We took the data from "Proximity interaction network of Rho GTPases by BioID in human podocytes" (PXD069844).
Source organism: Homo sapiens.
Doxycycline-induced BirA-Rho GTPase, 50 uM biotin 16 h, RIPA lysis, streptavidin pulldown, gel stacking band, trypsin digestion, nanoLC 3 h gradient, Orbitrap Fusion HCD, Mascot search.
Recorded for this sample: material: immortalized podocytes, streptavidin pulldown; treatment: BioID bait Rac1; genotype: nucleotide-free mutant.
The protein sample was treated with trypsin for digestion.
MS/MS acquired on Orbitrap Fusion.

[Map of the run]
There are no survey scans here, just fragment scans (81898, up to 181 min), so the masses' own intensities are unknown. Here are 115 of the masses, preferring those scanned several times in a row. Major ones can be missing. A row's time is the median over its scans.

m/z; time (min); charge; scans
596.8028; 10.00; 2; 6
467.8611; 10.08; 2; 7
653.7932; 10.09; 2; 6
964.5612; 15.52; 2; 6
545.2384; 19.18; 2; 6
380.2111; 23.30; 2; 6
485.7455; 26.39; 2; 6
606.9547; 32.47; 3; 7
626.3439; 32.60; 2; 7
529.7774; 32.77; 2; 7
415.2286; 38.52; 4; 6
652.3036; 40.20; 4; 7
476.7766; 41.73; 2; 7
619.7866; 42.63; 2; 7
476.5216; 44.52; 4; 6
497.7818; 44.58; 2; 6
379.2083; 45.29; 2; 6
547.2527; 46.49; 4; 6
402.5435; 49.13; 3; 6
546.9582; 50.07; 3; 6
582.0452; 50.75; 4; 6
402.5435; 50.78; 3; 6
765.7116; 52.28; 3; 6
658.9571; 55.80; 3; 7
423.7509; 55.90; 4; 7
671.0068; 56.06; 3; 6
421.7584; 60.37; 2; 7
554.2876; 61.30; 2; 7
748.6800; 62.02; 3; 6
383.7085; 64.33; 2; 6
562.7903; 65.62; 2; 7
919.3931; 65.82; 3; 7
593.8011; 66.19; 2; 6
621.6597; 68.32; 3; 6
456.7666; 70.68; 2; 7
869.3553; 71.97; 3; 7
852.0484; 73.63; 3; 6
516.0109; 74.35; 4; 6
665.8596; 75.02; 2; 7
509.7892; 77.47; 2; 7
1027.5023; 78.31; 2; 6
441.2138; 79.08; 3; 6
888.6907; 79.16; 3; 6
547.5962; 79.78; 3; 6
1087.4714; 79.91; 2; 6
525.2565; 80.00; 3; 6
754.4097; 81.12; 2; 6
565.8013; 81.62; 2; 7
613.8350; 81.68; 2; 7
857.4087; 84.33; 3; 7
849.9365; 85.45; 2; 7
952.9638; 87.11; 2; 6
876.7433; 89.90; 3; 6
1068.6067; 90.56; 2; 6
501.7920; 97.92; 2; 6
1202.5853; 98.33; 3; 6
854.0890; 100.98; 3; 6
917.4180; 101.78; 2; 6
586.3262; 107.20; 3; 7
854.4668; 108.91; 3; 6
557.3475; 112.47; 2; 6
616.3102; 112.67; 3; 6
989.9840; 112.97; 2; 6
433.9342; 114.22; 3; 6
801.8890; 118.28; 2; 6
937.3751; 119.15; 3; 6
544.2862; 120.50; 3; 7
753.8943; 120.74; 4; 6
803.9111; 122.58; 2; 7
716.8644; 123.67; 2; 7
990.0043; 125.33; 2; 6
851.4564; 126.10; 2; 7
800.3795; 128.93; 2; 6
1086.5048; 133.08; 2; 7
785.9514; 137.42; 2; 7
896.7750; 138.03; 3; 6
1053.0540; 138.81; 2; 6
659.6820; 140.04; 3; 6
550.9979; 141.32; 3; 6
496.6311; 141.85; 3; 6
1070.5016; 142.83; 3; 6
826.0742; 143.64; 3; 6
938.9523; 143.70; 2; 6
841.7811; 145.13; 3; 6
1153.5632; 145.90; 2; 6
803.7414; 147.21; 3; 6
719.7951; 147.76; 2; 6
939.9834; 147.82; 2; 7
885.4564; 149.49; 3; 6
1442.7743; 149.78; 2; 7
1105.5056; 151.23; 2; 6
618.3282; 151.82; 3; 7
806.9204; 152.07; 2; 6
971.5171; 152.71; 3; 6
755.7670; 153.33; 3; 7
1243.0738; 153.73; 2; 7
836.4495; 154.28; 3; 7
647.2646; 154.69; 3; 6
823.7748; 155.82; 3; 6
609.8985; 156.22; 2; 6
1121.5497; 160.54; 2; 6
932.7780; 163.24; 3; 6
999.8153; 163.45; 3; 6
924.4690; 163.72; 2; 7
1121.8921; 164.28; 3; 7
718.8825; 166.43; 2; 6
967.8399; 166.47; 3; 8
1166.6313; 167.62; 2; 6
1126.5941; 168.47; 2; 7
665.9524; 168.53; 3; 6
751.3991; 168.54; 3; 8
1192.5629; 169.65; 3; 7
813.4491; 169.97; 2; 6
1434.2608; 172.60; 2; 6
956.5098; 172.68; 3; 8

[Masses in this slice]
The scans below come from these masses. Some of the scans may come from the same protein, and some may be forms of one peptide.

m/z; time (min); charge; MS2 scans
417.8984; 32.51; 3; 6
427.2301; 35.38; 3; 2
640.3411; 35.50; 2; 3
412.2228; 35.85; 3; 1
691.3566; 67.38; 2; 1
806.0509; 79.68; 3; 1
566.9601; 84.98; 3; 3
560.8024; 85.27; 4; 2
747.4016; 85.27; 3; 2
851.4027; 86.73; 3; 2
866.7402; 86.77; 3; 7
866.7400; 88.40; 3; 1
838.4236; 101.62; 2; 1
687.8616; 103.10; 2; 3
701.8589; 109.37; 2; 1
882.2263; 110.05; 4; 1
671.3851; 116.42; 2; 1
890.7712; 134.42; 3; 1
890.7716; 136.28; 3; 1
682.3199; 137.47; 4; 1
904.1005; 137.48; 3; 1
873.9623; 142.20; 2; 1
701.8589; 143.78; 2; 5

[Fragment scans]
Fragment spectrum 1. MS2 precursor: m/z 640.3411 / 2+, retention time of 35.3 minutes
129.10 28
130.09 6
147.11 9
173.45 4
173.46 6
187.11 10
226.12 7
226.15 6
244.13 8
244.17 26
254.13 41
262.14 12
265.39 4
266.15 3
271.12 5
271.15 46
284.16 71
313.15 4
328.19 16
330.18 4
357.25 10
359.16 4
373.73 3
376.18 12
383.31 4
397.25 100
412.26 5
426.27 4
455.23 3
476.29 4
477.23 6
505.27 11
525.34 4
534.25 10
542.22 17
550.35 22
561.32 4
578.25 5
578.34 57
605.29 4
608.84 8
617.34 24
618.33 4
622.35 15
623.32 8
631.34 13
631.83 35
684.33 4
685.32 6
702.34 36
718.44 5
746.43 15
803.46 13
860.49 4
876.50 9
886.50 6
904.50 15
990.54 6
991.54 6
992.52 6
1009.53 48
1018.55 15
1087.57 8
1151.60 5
Fragment matches: y1-H2O (129.10), y1-NH3 (130.09), y1 (147.11), int. PAG (226.12), y2-H2O (244.13), b2-NH3 (254.13), y2 (262.14), b2 (271.15), y3-NH3 (359.16), y3 (376.18), int. PPLPA (476.29), y4 (477.23), y10++ (505.27), y5 (534.25), a5 (550.35), b5-NH3 (561.32), b5 (578.34), y6 (605.29), parent-H2O++ (631.34), parent-NH3++ (631.83), y7-H2O (684.33), y7-NH3 (685.32), y7 (702.34), a7 (718.44), b7 (746.43), b8 (803.46), b9-H2O (886.50), b9 (904.50), y10 (1009.53), b10 (1018.55)
Match: NRPPLPAGTNS[+27.9949]K
Estimated confidence: 0.90
From: Lamina-associated polypeptide 2, isoforms beta/gamma (TMPO, P42167)

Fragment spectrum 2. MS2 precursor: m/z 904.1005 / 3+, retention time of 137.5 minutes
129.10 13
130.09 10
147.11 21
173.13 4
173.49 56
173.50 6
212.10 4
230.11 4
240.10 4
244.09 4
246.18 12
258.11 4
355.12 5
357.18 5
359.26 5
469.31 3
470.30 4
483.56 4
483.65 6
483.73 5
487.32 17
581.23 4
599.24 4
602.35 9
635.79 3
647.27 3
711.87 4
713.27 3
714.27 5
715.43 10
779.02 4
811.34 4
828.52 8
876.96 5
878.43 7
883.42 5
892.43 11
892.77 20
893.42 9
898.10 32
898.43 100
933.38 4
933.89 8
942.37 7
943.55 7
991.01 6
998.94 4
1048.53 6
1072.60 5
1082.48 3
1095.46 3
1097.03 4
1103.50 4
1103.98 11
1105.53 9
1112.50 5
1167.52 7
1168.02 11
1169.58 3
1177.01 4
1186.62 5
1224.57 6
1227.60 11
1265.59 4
Fragment matches: y1-H2O (129.10), y1-NH3 (130.09), y1 (147.11), a2 (230.11), b2-H2O (240.10), int. NE (244.09), y2 (246.18), b2 (258.11), b3-H2O (355.12), int. LDQ (357.18), y3 (359.26), y4-H2O (469.31), y4-NH3 (470.30), y4 (487.32), y5 (602.35), b11-NH3++ (647.27), y6 (715.43), b14-NH3++ (811.34), y7 (828.52), parent-H2O+++ (898.10), parent-NH3+++ (898.43), b16-NH3++ (933.38), b16-NH3++ iso1 (933.89), y8 (943.55), y9 (1072.60), y19-NH3++ (1097.03), b19-H2O++ (1103.50), b19-NH3++ (1103.98), y19++ (1105.53), b19++ (1112.50), b20-H2O++ (1167.52), b20-NH3++ (1168.02), y20++ (1169.58), y10 (1186.62), b21-NH3++ (1224.57)
Match: QEDKDDLDVTELTNEDLLDQLVK + a sodium ion in place of a proton (+21.982 Da) (site open)
Estimated confidence: 0.90
From: Lamina-associated polypeptide 2, isoforms beta/gamma (TMPO, P42167)

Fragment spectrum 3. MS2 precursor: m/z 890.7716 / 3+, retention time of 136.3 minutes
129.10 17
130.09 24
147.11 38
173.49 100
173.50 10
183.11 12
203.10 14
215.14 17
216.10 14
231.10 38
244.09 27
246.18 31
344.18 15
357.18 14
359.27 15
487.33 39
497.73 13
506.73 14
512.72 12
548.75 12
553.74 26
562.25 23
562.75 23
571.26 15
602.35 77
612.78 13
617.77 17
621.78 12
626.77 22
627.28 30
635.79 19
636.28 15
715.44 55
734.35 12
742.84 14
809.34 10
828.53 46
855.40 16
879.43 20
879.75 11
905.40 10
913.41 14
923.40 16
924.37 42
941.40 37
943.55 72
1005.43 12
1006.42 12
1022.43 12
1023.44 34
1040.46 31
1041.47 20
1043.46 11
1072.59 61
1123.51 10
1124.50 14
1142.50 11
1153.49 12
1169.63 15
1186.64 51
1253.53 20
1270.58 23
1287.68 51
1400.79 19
Fragment matches: y1-H2O (129.10), y1-NH3 (130.09), y1 (147.11), int. TE-CO (203.10), int. LT (215.14), int. TN (216.10), int. TE (231.10), int. NE (244.09), y2 (246.18), int. TEL (344.18), int. LDQ (357.18), y3 (359.27), y4 (487.33), b10-H2O++ (562.25), b10-H2O++ iso1 (562.75), b10++ (571.26), y5 (602.35), b11-H2O++ (626.77), b11-H2O++ iso1 (627.28), y6 (715.44), b13++ (742.84), b7-NH3 (809.34), y7 (828.53), b8-NH3 (924.37), b8 (941.40), y8 (943.55), b9-NH3 (1023.44), b9 (1040.46), y9 (1072.59), y10 (1186.64), b11-NH3 (1253.53), y11 (1287.68)
Match: QEDKDD[-18.0106]LDVTELTNEDLLDQLVK
Estimated confidence: 0.25
Other possibilities: QED[-18.0106]KDDLDVTELTNEDLLDQLVK 0.25; QEDKD[-18.0106]DLDVTELTNEDLLDQLVK 0.25; QE[-18.0106]DKDDLDVTELTNEDLLDQLVK 0.10
Positional isomers that this scan does not fully resolve.
From: Lamina-associated polypeptide 2, isoforms beta/gamma (TMPO, P42167)

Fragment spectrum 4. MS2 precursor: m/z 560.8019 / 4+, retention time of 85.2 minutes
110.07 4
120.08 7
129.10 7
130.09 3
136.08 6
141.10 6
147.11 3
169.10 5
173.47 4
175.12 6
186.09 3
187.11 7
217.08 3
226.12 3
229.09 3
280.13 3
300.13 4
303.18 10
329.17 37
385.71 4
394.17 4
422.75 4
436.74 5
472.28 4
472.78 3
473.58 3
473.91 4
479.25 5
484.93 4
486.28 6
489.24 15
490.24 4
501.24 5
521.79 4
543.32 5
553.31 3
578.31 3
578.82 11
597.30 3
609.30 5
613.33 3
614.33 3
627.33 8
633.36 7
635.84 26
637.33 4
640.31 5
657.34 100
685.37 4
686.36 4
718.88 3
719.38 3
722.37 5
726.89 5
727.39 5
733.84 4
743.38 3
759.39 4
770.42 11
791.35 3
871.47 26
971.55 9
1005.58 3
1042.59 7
Fragment matches: int. PA-CO (141.10), int. PA (169.10), y1 (175.12), int. AN (186.09), int. SE (217.08), b2-H2O (226.12), int. NN (229.09), y2 (303.18), y6++ (329.17), y7++ (385.71), b7++ (436.74), b8++ (486.28), y4 (489.24), b9++ (521.79), b4 (543.32), b10++ (578.82), b11-NH3++ (627.33), b11++ (635.84), y6-NH3 (640.31), y6 (657.34), b12++ (685.37), b13-H2O++ (726.89), b13-NH3++ (727.39), b6 (759.39), y7 (770.42), y8 (871.47), b8 (971.55), b9 (1042.59)
Match: DKLK[+58.0055]SELVANNVTLPAGEQR
Estimated confidence: 0.50
Other possibilities: DK[+58.0055]LKSELVANNVTLPAGEQR 0.20
Positional isomers that this scan does not fully resolve.
From: Lamina-associated polypeptide 2, isoforms beta/gamma (TMPO, P42167), if the peptide is right

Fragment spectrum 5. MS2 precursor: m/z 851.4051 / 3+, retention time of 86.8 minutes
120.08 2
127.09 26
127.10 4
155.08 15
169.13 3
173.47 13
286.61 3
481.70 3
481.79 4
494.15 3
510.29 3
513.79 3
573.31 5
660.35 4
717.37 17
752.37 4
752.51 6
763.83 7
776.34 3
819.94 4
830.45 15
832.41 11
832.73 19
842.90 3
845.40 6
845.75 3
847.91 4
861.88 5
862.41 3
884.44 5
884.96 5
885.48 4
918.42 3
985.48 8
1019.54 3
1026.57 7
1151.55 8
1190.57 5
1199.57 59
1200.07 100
Fragment matches: Imm-F (120.08), a2 (127.09), b2 (155.08), y12++ (513.79), y7 (573.31), y8 (660.35), y9 (717.37), b14++ (763.83), y17++ (819.94), y10 (830.45), parent-H2O+++ (845.40), parent-NH3+++ (845.75), b16++ (861.88), y18++ (884.44), b17++ (918.42), y20++ (985.48), y12 (1026.57), y24-H2O++ (1190.57), y24++ (1199.57), y24++ iso1 (1200.07)
Match: GPPD[-18.0106]FSSDEEREPTPVLGSGAAAAGR
Estimated confidence: 0.20
Other possibilities: GPPDFS[-18.0106]SDEEREPTPVLGSGAAAAGR 0.10
Positional isomers that this scan does not fully resolve.
From: Lamina-associated polypeptide 2, isoforms beta/gamma (TMPO, P42167), if the peptide is right

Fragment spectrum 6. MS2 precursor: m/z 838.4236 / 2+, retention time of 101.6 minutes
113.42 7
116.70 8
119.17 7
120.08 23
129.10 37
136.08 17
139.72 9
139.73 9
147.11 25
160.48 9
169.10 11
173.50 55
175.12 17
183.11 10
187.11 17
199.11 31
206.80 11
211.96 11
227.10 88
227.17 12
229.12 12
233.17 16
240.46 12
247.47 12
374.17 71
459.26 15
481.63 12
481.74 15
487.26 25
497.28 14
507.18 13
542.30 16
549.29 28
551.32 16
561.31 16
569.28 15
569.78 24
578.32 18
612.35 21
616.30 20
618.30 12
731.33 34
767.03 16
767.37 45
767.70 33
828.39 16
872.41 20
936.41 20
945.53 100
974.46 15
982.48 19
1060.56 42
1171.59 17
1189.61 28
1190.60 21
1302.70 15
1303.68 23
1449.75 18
Fragment matches: Imm-F (120.08), y1-H2O (129.10), y1 (147.11), int. SV-H2O (169.10), int. SV (187.11), a2 (199.11), b2 (227.10), b3 (374.17), a4 (459.26), b4 (487.26), y4 (549.29), b5 (616.30), b6 (731.33), b7 (828.39), y8 (945.53), y9 (1060.56), y10-H2O (1171.59), y10 (1189.61), y11 (1302.70), y12 (1449.75)
Match: PEFLEDPSVLTK[+58.0055]DK
Estimated confidence: 0.70
From: Lamina-associated polypeptide 2, isoforms beta/gamma (TMPO, P42167), if the peptide is right

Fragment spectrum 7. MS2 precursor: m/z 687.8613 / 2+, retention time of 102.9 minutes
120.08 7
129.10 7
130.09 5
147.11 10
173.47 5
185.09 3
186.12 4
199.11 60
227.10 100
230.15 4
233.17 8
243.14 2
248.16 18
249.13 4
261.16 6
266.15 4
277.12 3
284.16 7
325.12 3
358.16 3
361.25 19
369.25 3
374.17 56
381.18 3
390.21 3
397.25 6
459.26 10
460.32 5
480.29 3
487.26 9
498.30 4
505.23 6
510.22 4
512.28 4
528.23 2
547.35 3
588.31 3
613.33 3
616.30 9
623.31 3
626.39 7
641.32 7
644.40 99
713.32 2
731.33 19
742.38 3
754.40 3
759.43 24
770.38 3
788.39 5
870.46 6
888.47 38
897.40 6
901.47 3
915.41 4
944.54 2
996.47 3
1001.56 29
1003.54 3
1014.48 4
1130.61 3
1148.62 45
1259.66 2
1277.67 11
Fragment matches: Imm-F (120.08), y1-H2O (129.10), y1-NH3 (130.09), y1 (147.11), int. PS (185.09), a2 (199.11), b2 (227.10), y2-H2O (230.15), int. FL-CO (233.17), int. LE (243.14), y2 (248.16), int. EF-CO (249.13), int. FL (261.16), int. PSV-H2O (266.15), int. EF (277.12), int. PSV (284.16), int. LED (358.16), y3 (361.25), b3 (374.17), int. EFL (390.21), int. PSVL (397.25), a4 (459.26), y4 (460.32), b4 (487.26), int. PSVLT (498.30), int. FLED (505.23), y5 (547.35), a5 (588.31), b5 (616.30), y6-H2O (626.39), y6 (644.40), b6-H2O (713.32), b6 (731.33), y7 (759.43), y8-H2O (870.46), y8 (888.47), b8-H2O (897.40), b8 (915.41), b9-H2O (996.47), y9 (1001.56), b9 (1014.48), y10-H2O (1130.61), y10 (1148.62), y11-H2O (1259.66), y11 (1277.67)
Match: PEFLEDPSVLTK
Estimated confidence: 0.99
From: Lamina-associated polypeptide 2, isoforms beta/gamma (TMPO, P42167)

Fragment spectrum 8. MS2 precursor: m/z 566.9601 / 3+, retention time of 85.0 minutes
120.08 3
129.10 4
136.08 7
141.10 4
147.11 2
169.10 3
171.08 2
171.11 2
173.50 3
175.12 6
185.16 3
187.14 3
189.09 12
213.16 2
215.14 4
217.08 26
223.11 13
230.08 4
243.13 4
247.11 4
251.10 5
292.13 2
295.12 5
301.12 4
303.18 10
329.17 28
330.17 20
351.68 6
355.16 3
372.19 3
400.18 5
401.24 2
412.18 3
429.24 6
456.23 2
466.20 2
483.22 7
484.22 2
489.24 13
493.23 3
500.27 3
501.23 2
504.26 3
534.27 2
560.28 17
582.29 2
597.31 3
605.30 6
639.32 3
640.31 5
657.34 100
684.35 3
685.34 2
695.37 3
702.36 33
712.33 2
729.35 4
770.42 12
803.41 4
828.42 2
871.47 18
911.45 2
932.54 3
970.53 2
Fragment matches: int. PA-CO (141.10), int. PA (169.10), int. VA (171.11), y1 (175.12), int. LV-CO (185.16), int. TL-CO (187.14), a2 (189.09), int. LV (213.16), int. TL (215.14), b2 (217.08), int. NN[+0.9840] (230.08), int. EL (243.13), int. ANN[+0.9840] (301.12), y2 (303.18), y6++ (329.17), b3 (330.17), int. PAGE (355.16), int. VANN[+0.9840] (400.18), a4 (401.24), b4 (429.24), int. PAGEQ (483.22), y4 (489.24), b5 (500.27), y5 (560.28), y6-H2O (639.32), y6-NH3 (640.31), y6 (657.34), b7 (729.35), y7 (770.42), b8 (828.42), y8 (871.47), b9-H2O (911.45), y9 (970.53)
Match: SELVANN[+0.9840]VTLPAGEQR
Estimated confidence: 0.55
Other possibilities: SELVAN[+0.9840]NVTLPAGEQR 0.40
Positional isomers that this scan does not fully resolve.
From: Lamina-associated polypeptide 2, isoforms beta/gamma (TMPO, P42167)

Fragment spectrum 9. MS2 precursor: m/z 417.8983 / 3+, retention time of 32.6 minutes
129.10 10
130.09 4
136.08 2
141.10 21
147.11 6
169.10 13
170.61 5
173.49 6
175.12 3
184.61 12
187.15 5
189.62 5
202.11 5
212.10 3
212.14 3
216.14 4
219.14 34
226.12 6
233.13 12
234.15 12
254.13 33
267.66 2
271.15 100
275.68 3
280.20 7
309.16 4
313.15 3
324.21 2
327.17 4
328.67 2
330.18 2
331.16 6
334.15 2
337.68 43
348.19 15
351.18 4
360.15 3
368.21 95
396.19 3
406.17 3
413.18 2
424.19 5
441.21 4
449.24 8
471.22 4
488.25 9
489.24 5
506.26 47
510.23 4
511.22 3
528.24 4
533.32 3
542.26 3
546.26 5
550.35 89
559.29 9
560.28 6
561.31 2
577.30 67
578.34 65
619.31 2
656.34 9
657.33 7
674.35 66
Compared with scan 1, this peptide measures about 27.99 Da lighter. The peaks in common include scan 1's b2, b5 and y1. Shifted by that mass: that scan's y2 to 234.15, y3 to 348.19, y4 to 449.24, y5 to 506.26, y6 to 577.30.
Fragment matches: y1-H2O (129.10), y1-NH3 (130.09), b2++ (136.08), int. PA-CO (141.10), y1 (147.11), int. PA (169.10), b3++ (184.61), y2-H2O (216.14), int. PAG (226.12), b4++ (233.13), y2 (234.15), b2-NH3 (254.13), b2 (271.15), int. PAGT (327.17), y7-H2O++ (328.67), y3-H2O (330.18), y3-NH3 (331.16), y7++ (337.68), y3 (348.19), b3-NH3 (351.18), int. GTNS (360.15), b3 (368.21), int. PAGTN (441.21), y4 (449.24), y5-H2O (488.25), y5 (506.26), int. PAGTNS (528.24), a5 (550.35), y6-H2O (559.29), y6 (577.30), b5 (578.34), y7-H2O (656.34), y7 (674.35)
Match: NRPPLPAGTNSK
Estimated confidence: 0.99
From: Lamina-associated polypeptide 2, isoforms beta/gamma (TMPO, P42167)

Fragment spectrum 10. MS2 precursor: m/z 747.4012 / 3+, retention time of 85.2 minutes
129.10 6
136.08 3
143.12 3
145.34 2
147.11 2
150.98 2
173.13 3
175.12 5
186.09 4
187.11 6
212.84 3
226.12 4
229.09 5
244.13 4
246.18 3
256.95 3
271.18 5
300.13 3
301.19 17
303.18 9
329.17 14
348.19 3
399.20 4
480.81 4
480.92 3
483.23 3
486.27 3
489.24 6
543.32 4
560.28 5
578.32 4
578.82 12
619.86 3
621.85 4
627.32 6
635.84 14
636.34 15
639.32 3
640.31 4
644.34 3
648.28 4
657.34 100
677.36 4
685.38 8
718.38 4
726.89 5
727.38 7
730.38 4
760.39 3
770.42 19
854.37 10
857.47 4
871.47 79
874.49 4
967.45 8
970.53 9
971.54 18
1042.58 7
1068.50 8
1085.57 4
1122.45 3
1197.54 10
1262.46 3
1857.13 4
Fragment matches: y1 (175.12), int. AN (186.09), b2-H2O (226.12), int. NN (229.09), b2 (244.13), int. ANN (300.13), y2 (303.18), y6++ (329.17), int. VANN (399.20), b8++ (486.27), y4 (489.24), b4 (543.32), y5 (560.28), b10++ (578.82), b11-NH3++ (627.32), b11++ (635.84), b11++ iso1 (636.34), y6-H2O (639.32), y6-NH3 (640.31), y6 (657.34), b12++ (685.38), b13-H2O++ (726.89), b13-NH3++ (727.38), y7 (770.42), y8 (871.47), y9 (970.53), b8 (971.54), b9 (1042.58)
Match: DKLK[+58.0055]SELVANNVTLPAGEQR
Estimated confidence: 0.70
From: Lamina-associated polypeptide 2, isoforms beta/gamma (TMPO, P42167), if the peptide is right

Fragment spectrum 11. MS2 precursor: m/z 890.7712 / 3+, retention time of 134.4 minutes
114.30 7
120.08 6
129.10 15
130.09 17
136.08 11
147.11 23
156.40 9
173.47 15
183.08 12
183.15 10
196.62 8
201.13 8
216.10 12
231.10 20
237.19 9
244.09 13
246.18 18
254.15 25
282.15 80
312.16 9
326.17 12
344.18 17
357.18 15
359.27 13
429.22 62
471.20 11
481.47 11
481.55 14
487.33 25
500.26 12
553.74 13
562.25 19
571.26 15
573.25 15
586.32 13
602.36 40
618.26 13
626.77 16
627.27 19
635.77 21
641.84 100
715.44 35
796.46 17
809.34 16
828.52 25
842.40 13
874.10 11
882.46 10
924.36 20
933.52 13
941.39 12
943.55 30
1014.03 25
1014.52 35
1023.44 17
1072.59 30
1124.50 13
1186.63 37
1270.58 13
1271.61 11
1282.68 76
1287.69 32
Fragment matches: y1-H2O (129.10), y1-NH3 (130.09), y1 (147.11), y2 (246.18), int. TEL-H2O (326.17), int. TEL (344.18), int. LDQ (357.18), y3 (359.27), b8++ (471.20), y4 (487.33), b10-H2O++ (562.25), b10++ (571.26), y5 (602.36), b11-H2O++ (626.77), b11-NH3++ (627.27), b11++ (635.77), y6 (715.44), b7-NH3 (809.34), y7 (828.52), b8-NH3 (924.36), b8 (941.39), y8 (943.55), b9-NH3 (1023.44), y9 (1072.59), b10-NH3 (1124.50), y10 (1186.63), y11 (1287.69)
Match: QED[-18.0106]KDDLDVTELTNEDLLDQLVK
Estimated confidence: 0.25
Other possibilities: QEDKD[-18.0106]DLDVTELTNEDLLDQLVK 0.25; QEDKDD[-18.0106]LDVTELTNEDLLDQLVK 0.25; QE[-18.0106]DKDDLDVTELTNEDLLDQLVK 0.10
Positional isomers that this scan does not fully resolve.
From: Lamina-associated polypeptide 2, isoforms beta/gamma (TMPO, P42167), if the peptide is right

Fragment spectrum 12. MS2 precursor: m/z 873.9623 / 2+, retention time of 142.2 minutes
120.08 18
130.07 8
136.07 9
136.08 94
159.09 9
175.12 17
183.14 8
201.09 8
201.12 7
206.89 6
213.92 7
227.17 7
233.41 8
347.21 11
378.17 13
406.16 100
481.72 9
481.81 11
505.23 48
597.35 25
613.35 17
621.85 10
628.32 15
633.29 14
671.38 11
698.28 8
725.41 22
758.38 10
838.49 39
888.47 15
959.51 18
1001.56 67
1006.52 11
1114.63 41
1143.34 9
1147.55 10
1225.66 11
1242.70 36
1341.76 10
Fragment matches: Imm-Y (136.08), y1 (175.12), y3 (347.21), a3 (378.17), b3 (406.16), b4 (505.23), y5 (597.35), y10-NH3++ (613.35), y10++ (621.85), b5 (633.29), y11++ (671.38), y6 (725.41), y7 (838.49), y8 (1001.56), y9 (1114.63), y10-NH3 (1225.66), y10 (1242.70)
Match: [+27.9949]-DVYVQLYLQHLTAR
Estimated confidence: 0.90
From: Lamina-associated polypeptide 2, isoforms beta/gamma (TMPO, P42167)

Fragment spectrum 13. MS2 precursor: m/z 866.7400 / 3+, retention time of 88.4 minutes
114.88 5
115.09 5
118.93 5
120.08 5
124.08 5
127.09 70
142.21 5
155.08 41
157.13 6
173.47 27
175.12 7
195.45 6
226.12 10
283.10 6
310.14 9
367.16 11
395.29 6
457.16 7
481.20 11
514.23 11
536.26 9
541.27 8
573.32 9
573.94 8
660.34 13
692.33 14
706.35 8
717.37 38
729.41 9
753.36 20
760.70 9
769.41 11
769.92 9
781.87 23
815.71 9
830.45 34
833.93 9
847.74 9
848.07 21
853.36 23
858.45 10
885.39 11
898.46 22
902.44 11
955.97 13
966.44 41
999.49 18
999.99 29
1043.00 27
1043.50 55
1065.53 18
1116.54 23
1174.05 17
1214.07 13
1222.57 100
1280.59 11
Fragment matches: Imm-F (120.08), a2 (127.09), b2 (155.08), y1 (175.12), int. PPD (310.14), b4 (367.16), b5 (514.23), y7 (573.32), y8 (660.34), y9 (717.37), y16++ (769.41), y10 (830.45), y17++ (833.93), y18++ (898.46), y19++ (955.97), y20++ (999.49), y20++ iso1 (999.99), y21++ (1043.00), y21++ iso1 (1043.50), y22++ (1116.54), y23++ (1174.05), y24-NH3++ (1214.07), y24++ (1222.57)
Match: GPPDFSSDEEREPT[+27.9949]PVLGSGAAAAGR
Estimated confidence: 0.80
From: Lamina-associated polypeptide 2, isoforms beta/gamma (TMPO, P42167), if the peptide is right

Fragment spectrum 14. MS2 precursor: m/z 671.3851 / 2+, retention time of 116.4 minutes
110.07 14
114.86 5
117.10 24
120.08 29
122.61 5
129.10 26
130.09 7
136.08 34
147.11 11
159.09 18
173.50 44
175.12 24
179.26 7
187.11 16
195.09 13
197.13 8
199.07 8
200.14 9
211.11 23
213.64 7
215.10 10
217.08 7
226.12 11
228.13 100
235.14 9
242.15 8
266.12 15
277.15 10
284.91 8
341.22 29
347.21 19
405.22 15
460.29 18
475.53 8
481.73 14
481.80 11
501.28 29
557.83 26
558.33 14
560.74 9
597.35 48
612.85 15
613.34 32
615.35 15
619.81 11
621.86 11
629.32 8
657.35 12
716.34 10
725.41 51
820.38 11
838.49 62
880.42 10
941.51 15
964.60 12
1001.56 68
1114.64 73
Relative to scan 12, the neutral mass is about 405.15 Da lighter. Recurring here: that scan's y1, y3, y5, y6, y7, y8, y9 and y10++. Shifted by that mass: that scan's b5 to 228.13 (b2 here).
Fragment matches: Imm-H (110.07), Imm-Y (136.08), y1 (175.12), a2 (200.14), b2-NH3 (211.11), b2 (228.13), int. QL (242.15), int. QH (266.12), int. LY (277.15), b3 (341.22), y3 (347.21), y4 (460.29), y8++ (501.28), y9++ (557.83), y5 (597.35), y10-H2O++ (612.85), y10-NH3++ (613.34), y10++ (621.86), y6 (725.41), y7 (838.49), y8 (1001.56), y9 (1114.64)
Match: VQLYLQHLTAR
Estimated confidence: 0.99
From: Lamina-associated polypeptide 2, isoforms beta/gamma (TMPO, P42167)

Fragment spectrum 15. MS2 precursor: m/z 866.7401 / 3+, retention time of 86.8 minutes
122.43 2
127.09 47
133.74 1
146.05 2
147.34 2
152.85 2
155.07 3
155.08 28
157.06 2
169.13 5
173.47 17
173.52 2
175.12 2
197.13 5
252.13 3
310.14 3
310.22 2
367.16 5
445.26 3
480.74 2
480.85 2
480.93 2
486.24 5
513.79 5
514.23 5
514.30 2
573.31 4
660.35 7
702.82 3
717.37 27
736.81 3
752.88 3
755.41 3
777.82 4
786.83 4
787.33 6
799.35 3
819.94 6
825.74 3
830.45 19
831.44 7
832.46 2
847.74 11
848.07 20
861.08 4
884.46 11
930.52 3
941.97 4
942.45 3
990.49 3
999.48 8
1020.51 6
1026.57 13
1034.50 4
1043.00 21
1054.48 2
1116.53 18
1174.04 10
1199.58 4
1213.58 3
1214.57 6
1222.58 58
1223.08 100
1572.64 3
Fragment matches: a2 (127.09), b2 (155.08), int. PV-CO (169.13), y1 (175.12), int. PV (197.13), b3 (252.13), int. PPD (310.14), b4 (367.16), y5 (445.26), y12++ (513.79), b5 (514.23), y7 (573.31), y8 (660.35), y9 (717.37), y16++ (755.41), b14-H2O++ (777.82), b14++ (786.83), b14++ iso1 (787.33), y17++ (819.94), y10 (830.45), y25+++ (847.74), y25+++ iso1 (848.07), parent-NH3+++ (861.08), y18++ (884.46), y19++ (941.97), y20-H2O++ (990.49), y20++ (999.48), y12 (1026.57), y21-NH3++ (1034.50), y21++ (1043.00), y22++ (1116.53), y23++ (1174.04), y24-H2O++ (1213.58), y24++ (1222.58), y24++ iso1 (1223.08), b14 (1572.64)
Match: GPPDFSS[+27.9949]DEEREPTPVLGSGAAAAGR
Estimated confidence: 0.85
From: Lamina-associated polypeptide 2, isoforms beta/gamma (TMPO, P42167)

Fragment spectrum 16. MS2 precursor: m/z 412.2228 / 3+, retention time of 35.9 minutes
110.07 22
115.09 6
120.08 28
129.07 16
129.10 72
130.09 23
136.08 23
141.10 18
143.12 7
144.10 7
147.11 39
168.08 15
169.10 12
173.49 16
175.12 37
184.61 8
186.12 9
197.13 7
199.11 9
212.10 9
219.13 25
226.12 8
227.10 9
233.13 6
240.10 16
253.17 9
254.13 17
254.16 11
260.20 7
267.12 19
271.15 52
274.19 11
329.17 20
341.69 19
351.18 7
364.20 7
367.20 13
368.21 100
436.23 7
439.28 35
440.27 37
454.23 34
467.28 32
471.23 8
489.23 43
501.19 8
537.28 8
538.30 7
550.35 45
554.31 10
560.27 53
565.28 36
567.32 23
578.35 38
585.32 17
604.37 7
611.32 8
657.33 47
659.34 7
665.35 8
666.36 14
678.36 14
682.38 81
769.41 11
Relative to scan 9, this peptide measures about 17.03 Da lighter. Shared peaks include scan 9's b2, b3, b3++, b4++, b5 and y1. Moved by the same mass, divided by the ion's charge: scan 9's y5 to 489.23, y6 to 560.27, y7 to 657.33, y7++ to 329.17.
Fragment matches: y1-H2O (129.10), y1-NH3 (130.09), y1 (147.11), b3++ (184.61), int. PAG (226.12), b4++ (233.13), b2-NH3 (254.13), b2 (271.15), y7++ (329.17), b3-NH3 (351.18), b3 (368.21), y5-H2O (471.23), y5 (489.23), a5 (550.35), y6 (560.27), b5 (578.35), y7 (657.33)
Match: NRPPLPAGTN[-17.0265]SK
Estimated confidence: 0.65
From: Lamina-associated polypeptide 2, isoforms beta/gamma (TMPO, P42167), if the peptide is right

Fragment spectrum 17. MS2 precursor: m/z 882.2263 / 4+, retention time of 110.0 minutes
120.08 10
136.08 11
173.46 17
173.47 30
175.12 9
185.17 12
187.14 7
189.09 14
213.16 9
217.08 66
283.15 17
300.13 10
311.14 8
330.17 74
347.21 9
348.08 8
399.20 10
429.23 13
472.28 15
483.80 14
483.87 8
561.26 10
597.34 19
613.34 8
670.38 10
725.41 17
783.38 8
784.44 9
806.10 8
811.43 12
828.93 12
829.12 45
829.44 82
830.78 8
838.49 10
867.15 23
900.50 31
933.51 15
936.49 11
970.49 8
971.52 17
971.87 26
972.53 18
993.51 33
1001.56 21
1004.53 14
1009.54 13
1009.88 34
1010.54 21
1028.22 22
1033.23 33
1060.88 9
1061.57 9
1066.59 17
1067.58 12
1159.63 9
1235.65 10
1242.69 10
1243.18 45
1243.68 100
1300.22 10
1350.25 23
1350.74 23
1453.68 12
Relative to scan 14, the neutral mass is about 2184.12 Da heavier. The peaks in common include that scan's y1, y3, y5, y6, y7 and y8.
Fragment matches: Imm-Y (136.08), y1 (175.12), a2 (189.09), b2 (217.08), int. ANN (300.13), b3 (330.17), y3 (347.21), int. VANN (399.20), b4 (429.23), y5 (597.34), y10-NH3++ (613.34), y6 (725.41), y21+++ (829.12), y7 (838.49), y23+++ (900.50), y24+++ (933.51), y25+++ (971.52), y8 (1001.56), y26+++ (1009.54), y26+++ iso1 (1009.88), y27+++ (1033.23), y10 (1242.69), y21++ (1243.18), y21++ iso1 (1243.68), y23++ (1350.25)
Match: SELVANNVTLPAGEQRKDVYVQLYLQHLTAR
Estimated confidence: 0.99
From: Lamina-associated polypeptide 2, isoforms beta/gamma (TMPO, P42167)

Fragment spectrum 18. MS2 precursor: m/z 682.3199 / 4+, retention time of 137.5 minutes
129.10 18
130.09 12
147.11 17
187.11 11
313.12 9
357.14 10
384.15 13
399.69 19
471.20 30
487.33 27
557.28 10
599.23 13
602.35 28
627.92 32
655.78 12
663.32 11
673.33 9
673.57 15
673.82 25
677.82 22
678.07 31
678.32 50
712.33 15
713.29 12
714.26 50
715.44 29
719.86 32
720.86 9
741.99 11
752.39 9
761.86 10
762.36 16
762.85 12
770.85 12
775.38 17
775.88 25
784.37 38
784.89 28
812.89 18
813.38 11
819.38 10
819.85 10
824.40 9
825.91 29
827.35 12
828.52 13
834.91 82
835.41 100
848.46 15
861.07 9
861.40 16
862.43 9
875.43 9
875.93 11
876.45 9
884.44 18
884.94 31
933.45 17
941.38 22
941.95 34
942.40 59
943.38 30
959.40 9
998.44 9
Compared with scan 2, this peptide measures about 15.97 Da heavier. The peaks in common include that scan's y1, y4, y5, y6 and y7.
Fragment matches: y1-H2O (129.10), y1-NH3 (130.09), y1 (147.11), b6-H2O++ (357.14), b8-H2O++ (471.20), y4 (487.33), b5-NH3 (599.23), y5 (602.35), y11++ (663.32), parent-H2O++++ (677.82), parent-NH3++++ (678.07), parent-NH3++++ iso1 (678.32), b6-NH3 (714.26), y6 (715.44), y12++ (719.86), y13-H2O++ (775.38), y13-NH3++ (775.88), y13++ (784.37), y14-H2O++ (825.91), b7-NH3 (827.35), y7 (828.52), y14++ (834.91), y14++ iso1 (835.41), y15-H2O++ (875.43), y15-NH3++ (875.93), y15++ (884.44), y15++ iso1 (884.94), y16-NH3++ (933.45), b8-H2O (941.38), y16++ (941.95), b8 (959.40)
Match: QEDKDDLDVTELTNEDLLDQLVK plus a calcium ion in place of two protons (+37.947 Da), site not determined
Estimated confidence: 0.90
From: Lamina-associated polypeptide 2, isoforms beta/gamma (TMPO, P42167)

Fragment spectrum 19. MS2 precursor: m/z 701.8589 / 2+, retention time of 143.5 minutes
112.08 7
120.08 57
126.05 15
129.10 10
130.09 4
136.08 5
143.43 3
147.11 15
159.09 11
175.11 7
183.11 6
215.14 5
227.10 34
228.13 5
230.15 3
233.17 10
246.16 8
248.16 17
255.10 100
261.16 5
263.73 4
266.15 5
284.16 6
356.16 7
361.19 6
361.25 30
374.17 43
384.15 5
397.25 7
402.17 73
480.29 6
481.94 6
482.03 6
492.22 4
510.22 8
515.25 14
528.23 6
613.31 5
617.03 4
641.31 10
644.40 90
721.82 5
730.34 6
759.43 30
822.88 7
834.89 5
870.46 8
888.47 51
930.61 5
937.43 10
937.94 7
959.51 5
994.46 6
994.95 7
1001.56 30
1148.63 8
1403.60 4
Relative to scan 7, this peptide measures about 28.00 Da heavier. Recurring here: scan 7's y1, y2, y3, y6, y7, y8, y9 and y10. Moved by the same mass: scan 7's b2 to 255.10, b3 to 402.17, b4 to 515.25.
Fragment matches: Imm-F (120.08), b1 (126.05), y1-H2O (129.10), y1-NH3 (130.09), y1 (147.11), int. LT (215.14), a2 (227.10), int. FL-CO (233.17), y2 (248.16), b2 (255.10), int. FL (261.16), int. PSV-H2O (266.15), int. PSV (284.16), y3 (361.25), a3 (374.17), b3-H2O (384.15), int. PSVL (397.25), b3 (402.17), b4 (515.25), y6 (644.40), y7 (759.43), y8-H2O (870.46), y8 (888.47), y9 (1001.56), y10 (1148.63)
Match: [+27.9949]-PEFLEDPSVLTK
Estimated confidence: 0.85
From: Lamina-associated polypeptide 2, isoforms beta/gamma (TMPO, P42167)

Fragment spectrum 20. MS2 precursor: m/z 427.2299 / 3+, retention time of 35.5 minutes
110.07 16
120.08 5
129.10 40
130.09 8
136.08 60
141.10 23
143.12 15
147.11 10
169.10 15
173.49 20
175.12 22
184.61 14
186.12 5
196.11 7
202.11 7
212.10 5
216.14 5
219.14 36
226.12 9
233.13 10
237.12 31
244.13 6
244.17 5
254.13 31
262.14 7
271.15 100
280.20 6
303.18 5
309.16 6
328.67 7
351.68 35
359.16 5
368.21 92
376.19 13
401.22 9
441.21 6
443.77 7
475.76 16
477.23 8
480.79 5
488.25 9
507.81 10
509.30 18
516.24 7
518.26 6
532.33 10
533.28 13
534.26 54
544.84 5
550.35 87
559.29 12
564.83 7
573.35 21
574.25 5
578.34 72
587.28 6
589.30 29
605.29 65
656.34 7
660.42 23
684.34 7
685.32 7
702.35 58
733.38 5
Same neutral mass as scan 1, in a different charge state and at about the same time. Shared peaks include scan 1's b5, y1, y2, y3, y4, y5, y6 and y7.
Fragment matches: y1-H2O (129.10), y1-NH3 (130.09), int. PA-CO (141.10), y1 (147.11), int. PA (169.10), b3++ (184.61), int. PAG (226.12), b4++ (233.13), y2-H2O (244.13), b2-NH3 (254.13), y2 (262.14), b2 (271.15), y7++ (351.68), y3-NH3 (359.16), b3 (368.21), y3 (376.19), int. PAGTN (441.21), y4 (477.23), y5-H2O (516.24), y5 (534.26), a5 (550.35), b5 (578.34), y6-H2O (587.28), y6 (605.29), y7-H2O (684.34), y7-NH3 (685.32), y7 (702.35)
Match: NRPPLPAGTNS[+27.9949]K
Estimated confidence: 0.90
From: Lamina-associated polypeptide 2, isoforms beta/gamma (TMPO, P42167)

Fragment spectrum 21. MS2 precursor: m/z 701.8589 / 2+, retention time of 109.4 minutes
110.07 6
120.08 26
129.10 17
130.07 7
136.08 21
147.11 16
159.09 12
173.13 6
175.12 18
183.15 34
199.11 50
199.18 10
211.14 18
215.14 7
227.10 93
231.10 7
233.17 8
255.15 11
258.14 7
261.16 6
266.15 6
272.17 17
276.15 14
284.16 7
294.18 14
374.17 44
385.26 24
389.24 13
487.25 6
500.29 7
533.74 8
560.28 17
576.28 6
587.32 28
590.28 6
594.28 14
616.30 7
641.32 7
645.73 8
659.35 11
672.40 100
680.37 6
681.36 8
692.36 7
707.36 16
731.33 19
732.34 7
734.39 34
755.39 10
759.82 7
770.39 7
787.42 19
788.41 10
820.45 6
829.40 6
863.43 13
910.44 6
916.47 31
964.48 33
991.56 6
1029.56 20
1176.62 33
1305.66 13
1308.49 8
Compared with scan 7, this peptide measures about 28.00 Da heavier. Shared peaks include scan 7's b2, b3, b4, b5, b6 and y1. Moved by the same mass: that scan's y2 to 276.15, y3 to 389.24, y6 to 672.40, y7 to 787.42, y8 to 916.47.
Fragment matches: Imm-F (120.08), y1-H2O (129.10), y1 (147.11), a2 (199.11), b2 (227.10), int. FL-CO (233.17), y2-H2O (258.14), int. FL (261.16), int. PSV-H2O (266.15), y2 (276.15), int. PSV (284.16), b3 (374.17), y3 (389.24), b4 (487.25), b5 (616.30), y6 (672.40), b6 (731.33), y7-NH3 (770.39), y7 (787.42), y8 (916.47), y9 (1029.56), y10 (1176.62), y11 (1305.66)
Match: PEFLEDPSVLT[+27.9949]K
Estimated confidence: 0.90
From: Lamina-associated polypeptide 2, isoforms beta/gamma (TMPO, P42167)

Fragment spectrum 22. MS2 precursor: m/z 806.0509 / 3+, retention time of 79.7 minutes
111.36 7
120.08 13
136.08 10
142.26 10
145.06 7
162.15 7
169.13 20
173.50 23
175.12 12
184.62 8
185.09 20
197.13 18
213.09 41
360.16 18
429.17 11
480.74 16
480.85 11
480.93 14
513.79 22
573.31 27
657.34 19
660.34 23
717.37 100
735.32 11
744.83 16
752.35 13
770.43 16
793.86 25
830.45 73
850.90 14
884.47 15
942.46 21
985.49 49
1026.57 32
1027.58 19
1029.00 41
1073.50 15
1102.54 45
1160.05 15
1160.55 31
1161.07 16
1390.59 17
Compared with scan 15, this peptide measures about 182.07 Da lighter. The peaks in common include scan 15's y1, y7, y8, y9, y10, y12, y12++ and y18++. Moved by the same mass: that scan's b14 to 1390.59 (b12 here).
Fragment matches: Imm-F (120.08), int. GS (145.06), int. PV-CO (169.13), y1 (175.12), a2 (185.09), int. PV (197.13), b2 (213.09), b3 (360.16), b4-H2O (429.17), y12++ (513.79), y7 (573.31), y8 (660.34), y9 (717.37), b13-H2O++ (735.32), b14++ (793.86), y10 (830.45), y18++ (884.47), y20++ (985.49), y12 (1026.57), y21++ (1029.00), y22++ (1102.54), y23++ (1160.05), y23++ iso1 (1160.55), b12 (1390.59)
Match: PDFSSDEEREPTPVLGSGAAAAGR
Estimated confidence: 0.90
From: Lamina-associated polypeptide 2, isoforms beta/gamma (TMPO, P42167)

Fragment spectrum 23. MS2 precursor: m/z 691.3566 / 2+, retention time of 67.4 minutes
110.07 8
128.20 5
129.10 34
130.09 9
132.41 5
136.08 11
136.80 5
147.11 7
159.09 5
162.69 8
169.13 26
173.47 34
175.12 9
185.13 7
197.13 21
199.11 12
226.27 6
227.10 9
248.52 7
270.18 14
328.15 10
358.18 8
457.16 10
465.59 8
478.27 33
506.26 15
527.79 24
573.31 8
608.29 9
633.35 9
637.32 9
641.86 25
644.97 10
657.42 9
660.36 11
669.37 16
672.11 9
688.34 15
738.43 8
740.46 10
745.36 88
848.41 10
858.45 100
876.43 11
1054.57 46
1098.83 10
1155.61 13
Fragment matches: int. PV-CO (169.13), y1 (175.12), int. PV (197.13), a2 (199.11), b2 (227.10), int. VLG (270.18), b3 (328.15), b5-H2O (506.26), y12++ (527.79), y7 (573.31), y8 (688.34), y9 (745.36), b9-H2O (848.41), y10 (858.45), y12 (1054.57), y13 (1155.61)
Match: EPTPVLGS[+27.9949]GAAAAGR
Estimated confidence: 0.90
From: Lamina-associated polypeptide 2, isoforms beta/gamma (TMPO, P42167)

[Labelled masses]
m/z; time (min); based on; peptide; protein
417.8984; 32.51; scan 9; NRPPLPAGTNSK; TMPO
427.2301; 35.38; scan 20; NRPPLPAGTNS[+27.9949]K; TMPO
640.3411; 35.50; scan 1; NRPPLPAGTNS[+27.9949]K; TMPO
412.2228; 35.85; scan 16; NRPPLPAGTN[-17.0265]SK (uncertain); TMPO, if the peptide is right
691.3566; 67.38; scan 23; EPTPVLGS[+27.9949]GAAAAGR; TMPO
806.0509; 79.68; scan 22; PDFSSDEEREPTPVLGSGAAAAGR; TMPO
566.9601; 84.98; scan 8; SELVANN[+0.9840]VTLPAGEQR (site uncertain); TMPO
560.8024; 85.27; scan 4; DKLK[+58.0055]SELVANNVTLPAGEQR (uncertain); TMPO, if the peptide is right
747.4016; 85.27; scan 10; DKLK[+58.0055]SELVANNVTLPAGEQR (uncertain); TMPO, if the peptide is right
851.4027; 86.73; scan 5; GPPD[-18.0106]FSSDEEREPTPVLGSGAAAAGR (only a guess); TMPO, if the peptide is right
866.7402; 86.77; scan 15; GPPDFSS[+27.9949]DEEREPTPVLGSGAAAAGR; TMPO
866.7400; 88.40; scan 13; GPPDFSSDEEREPT[+27.9949]PVLGSGAAAAGR (uncertain); TMPO, if the peptide is right
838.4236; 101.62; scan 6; PEFLEDPSVLTK[+58.0055]DK (uncertain); TMPO, if the peptide is right
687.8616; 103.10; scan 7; PEFLEDPSVLTK; TMPO
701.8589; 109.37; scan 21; PEFLEDPSVLT[+27.9949]K; TMPO
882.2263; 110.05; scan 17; SELVANNVTLPAGEQRKDVYVQLYLQHLTAR; TMPO
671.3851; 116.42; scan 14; VQLYLQHLTAR; TMPO
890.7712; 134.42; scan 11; QED[-18.0106]KDDLDVTELTNEDLLDQLVK (only a guess); TMPO, if the peptide is right
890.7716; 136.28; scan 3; QEDKDD[-18.0106]LDVTELTNEDLLDQLVK (site uncertain); TMPO
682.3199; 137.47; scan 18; QEDKDDLDVTELTNEDLLDQLVK + a calcium ion in place of two protons (+37.947 Da) (site open); TMPO
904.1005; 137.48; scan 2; QEDKDDLDVTELTNEDLLDQLVK with a sodium ion in place of a proton (+21.982 Da); the site is not settled; TMPO
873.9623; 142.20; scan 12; [+27.9949]-DVYVQLYLQHLTAR; TMPO
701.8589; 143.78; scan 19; [+27.9949]-PEFLEDPSVLTK; TMPO

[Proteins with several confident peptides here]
- Scans 1, 2, 3, 7, 8, 9, 12, 14, 15, 17, 18, 19, 20, 21, 22 and 23: 10 peptides of Lamina-associated polypeptide 2, isoforms beta/gamma (TMPO, P42167). These scans cover residues 2-13, 18-86 and 104-126 of its 454 residues. Scans 4, 5, 6, 10, 11, 13 and 16 may belong here too.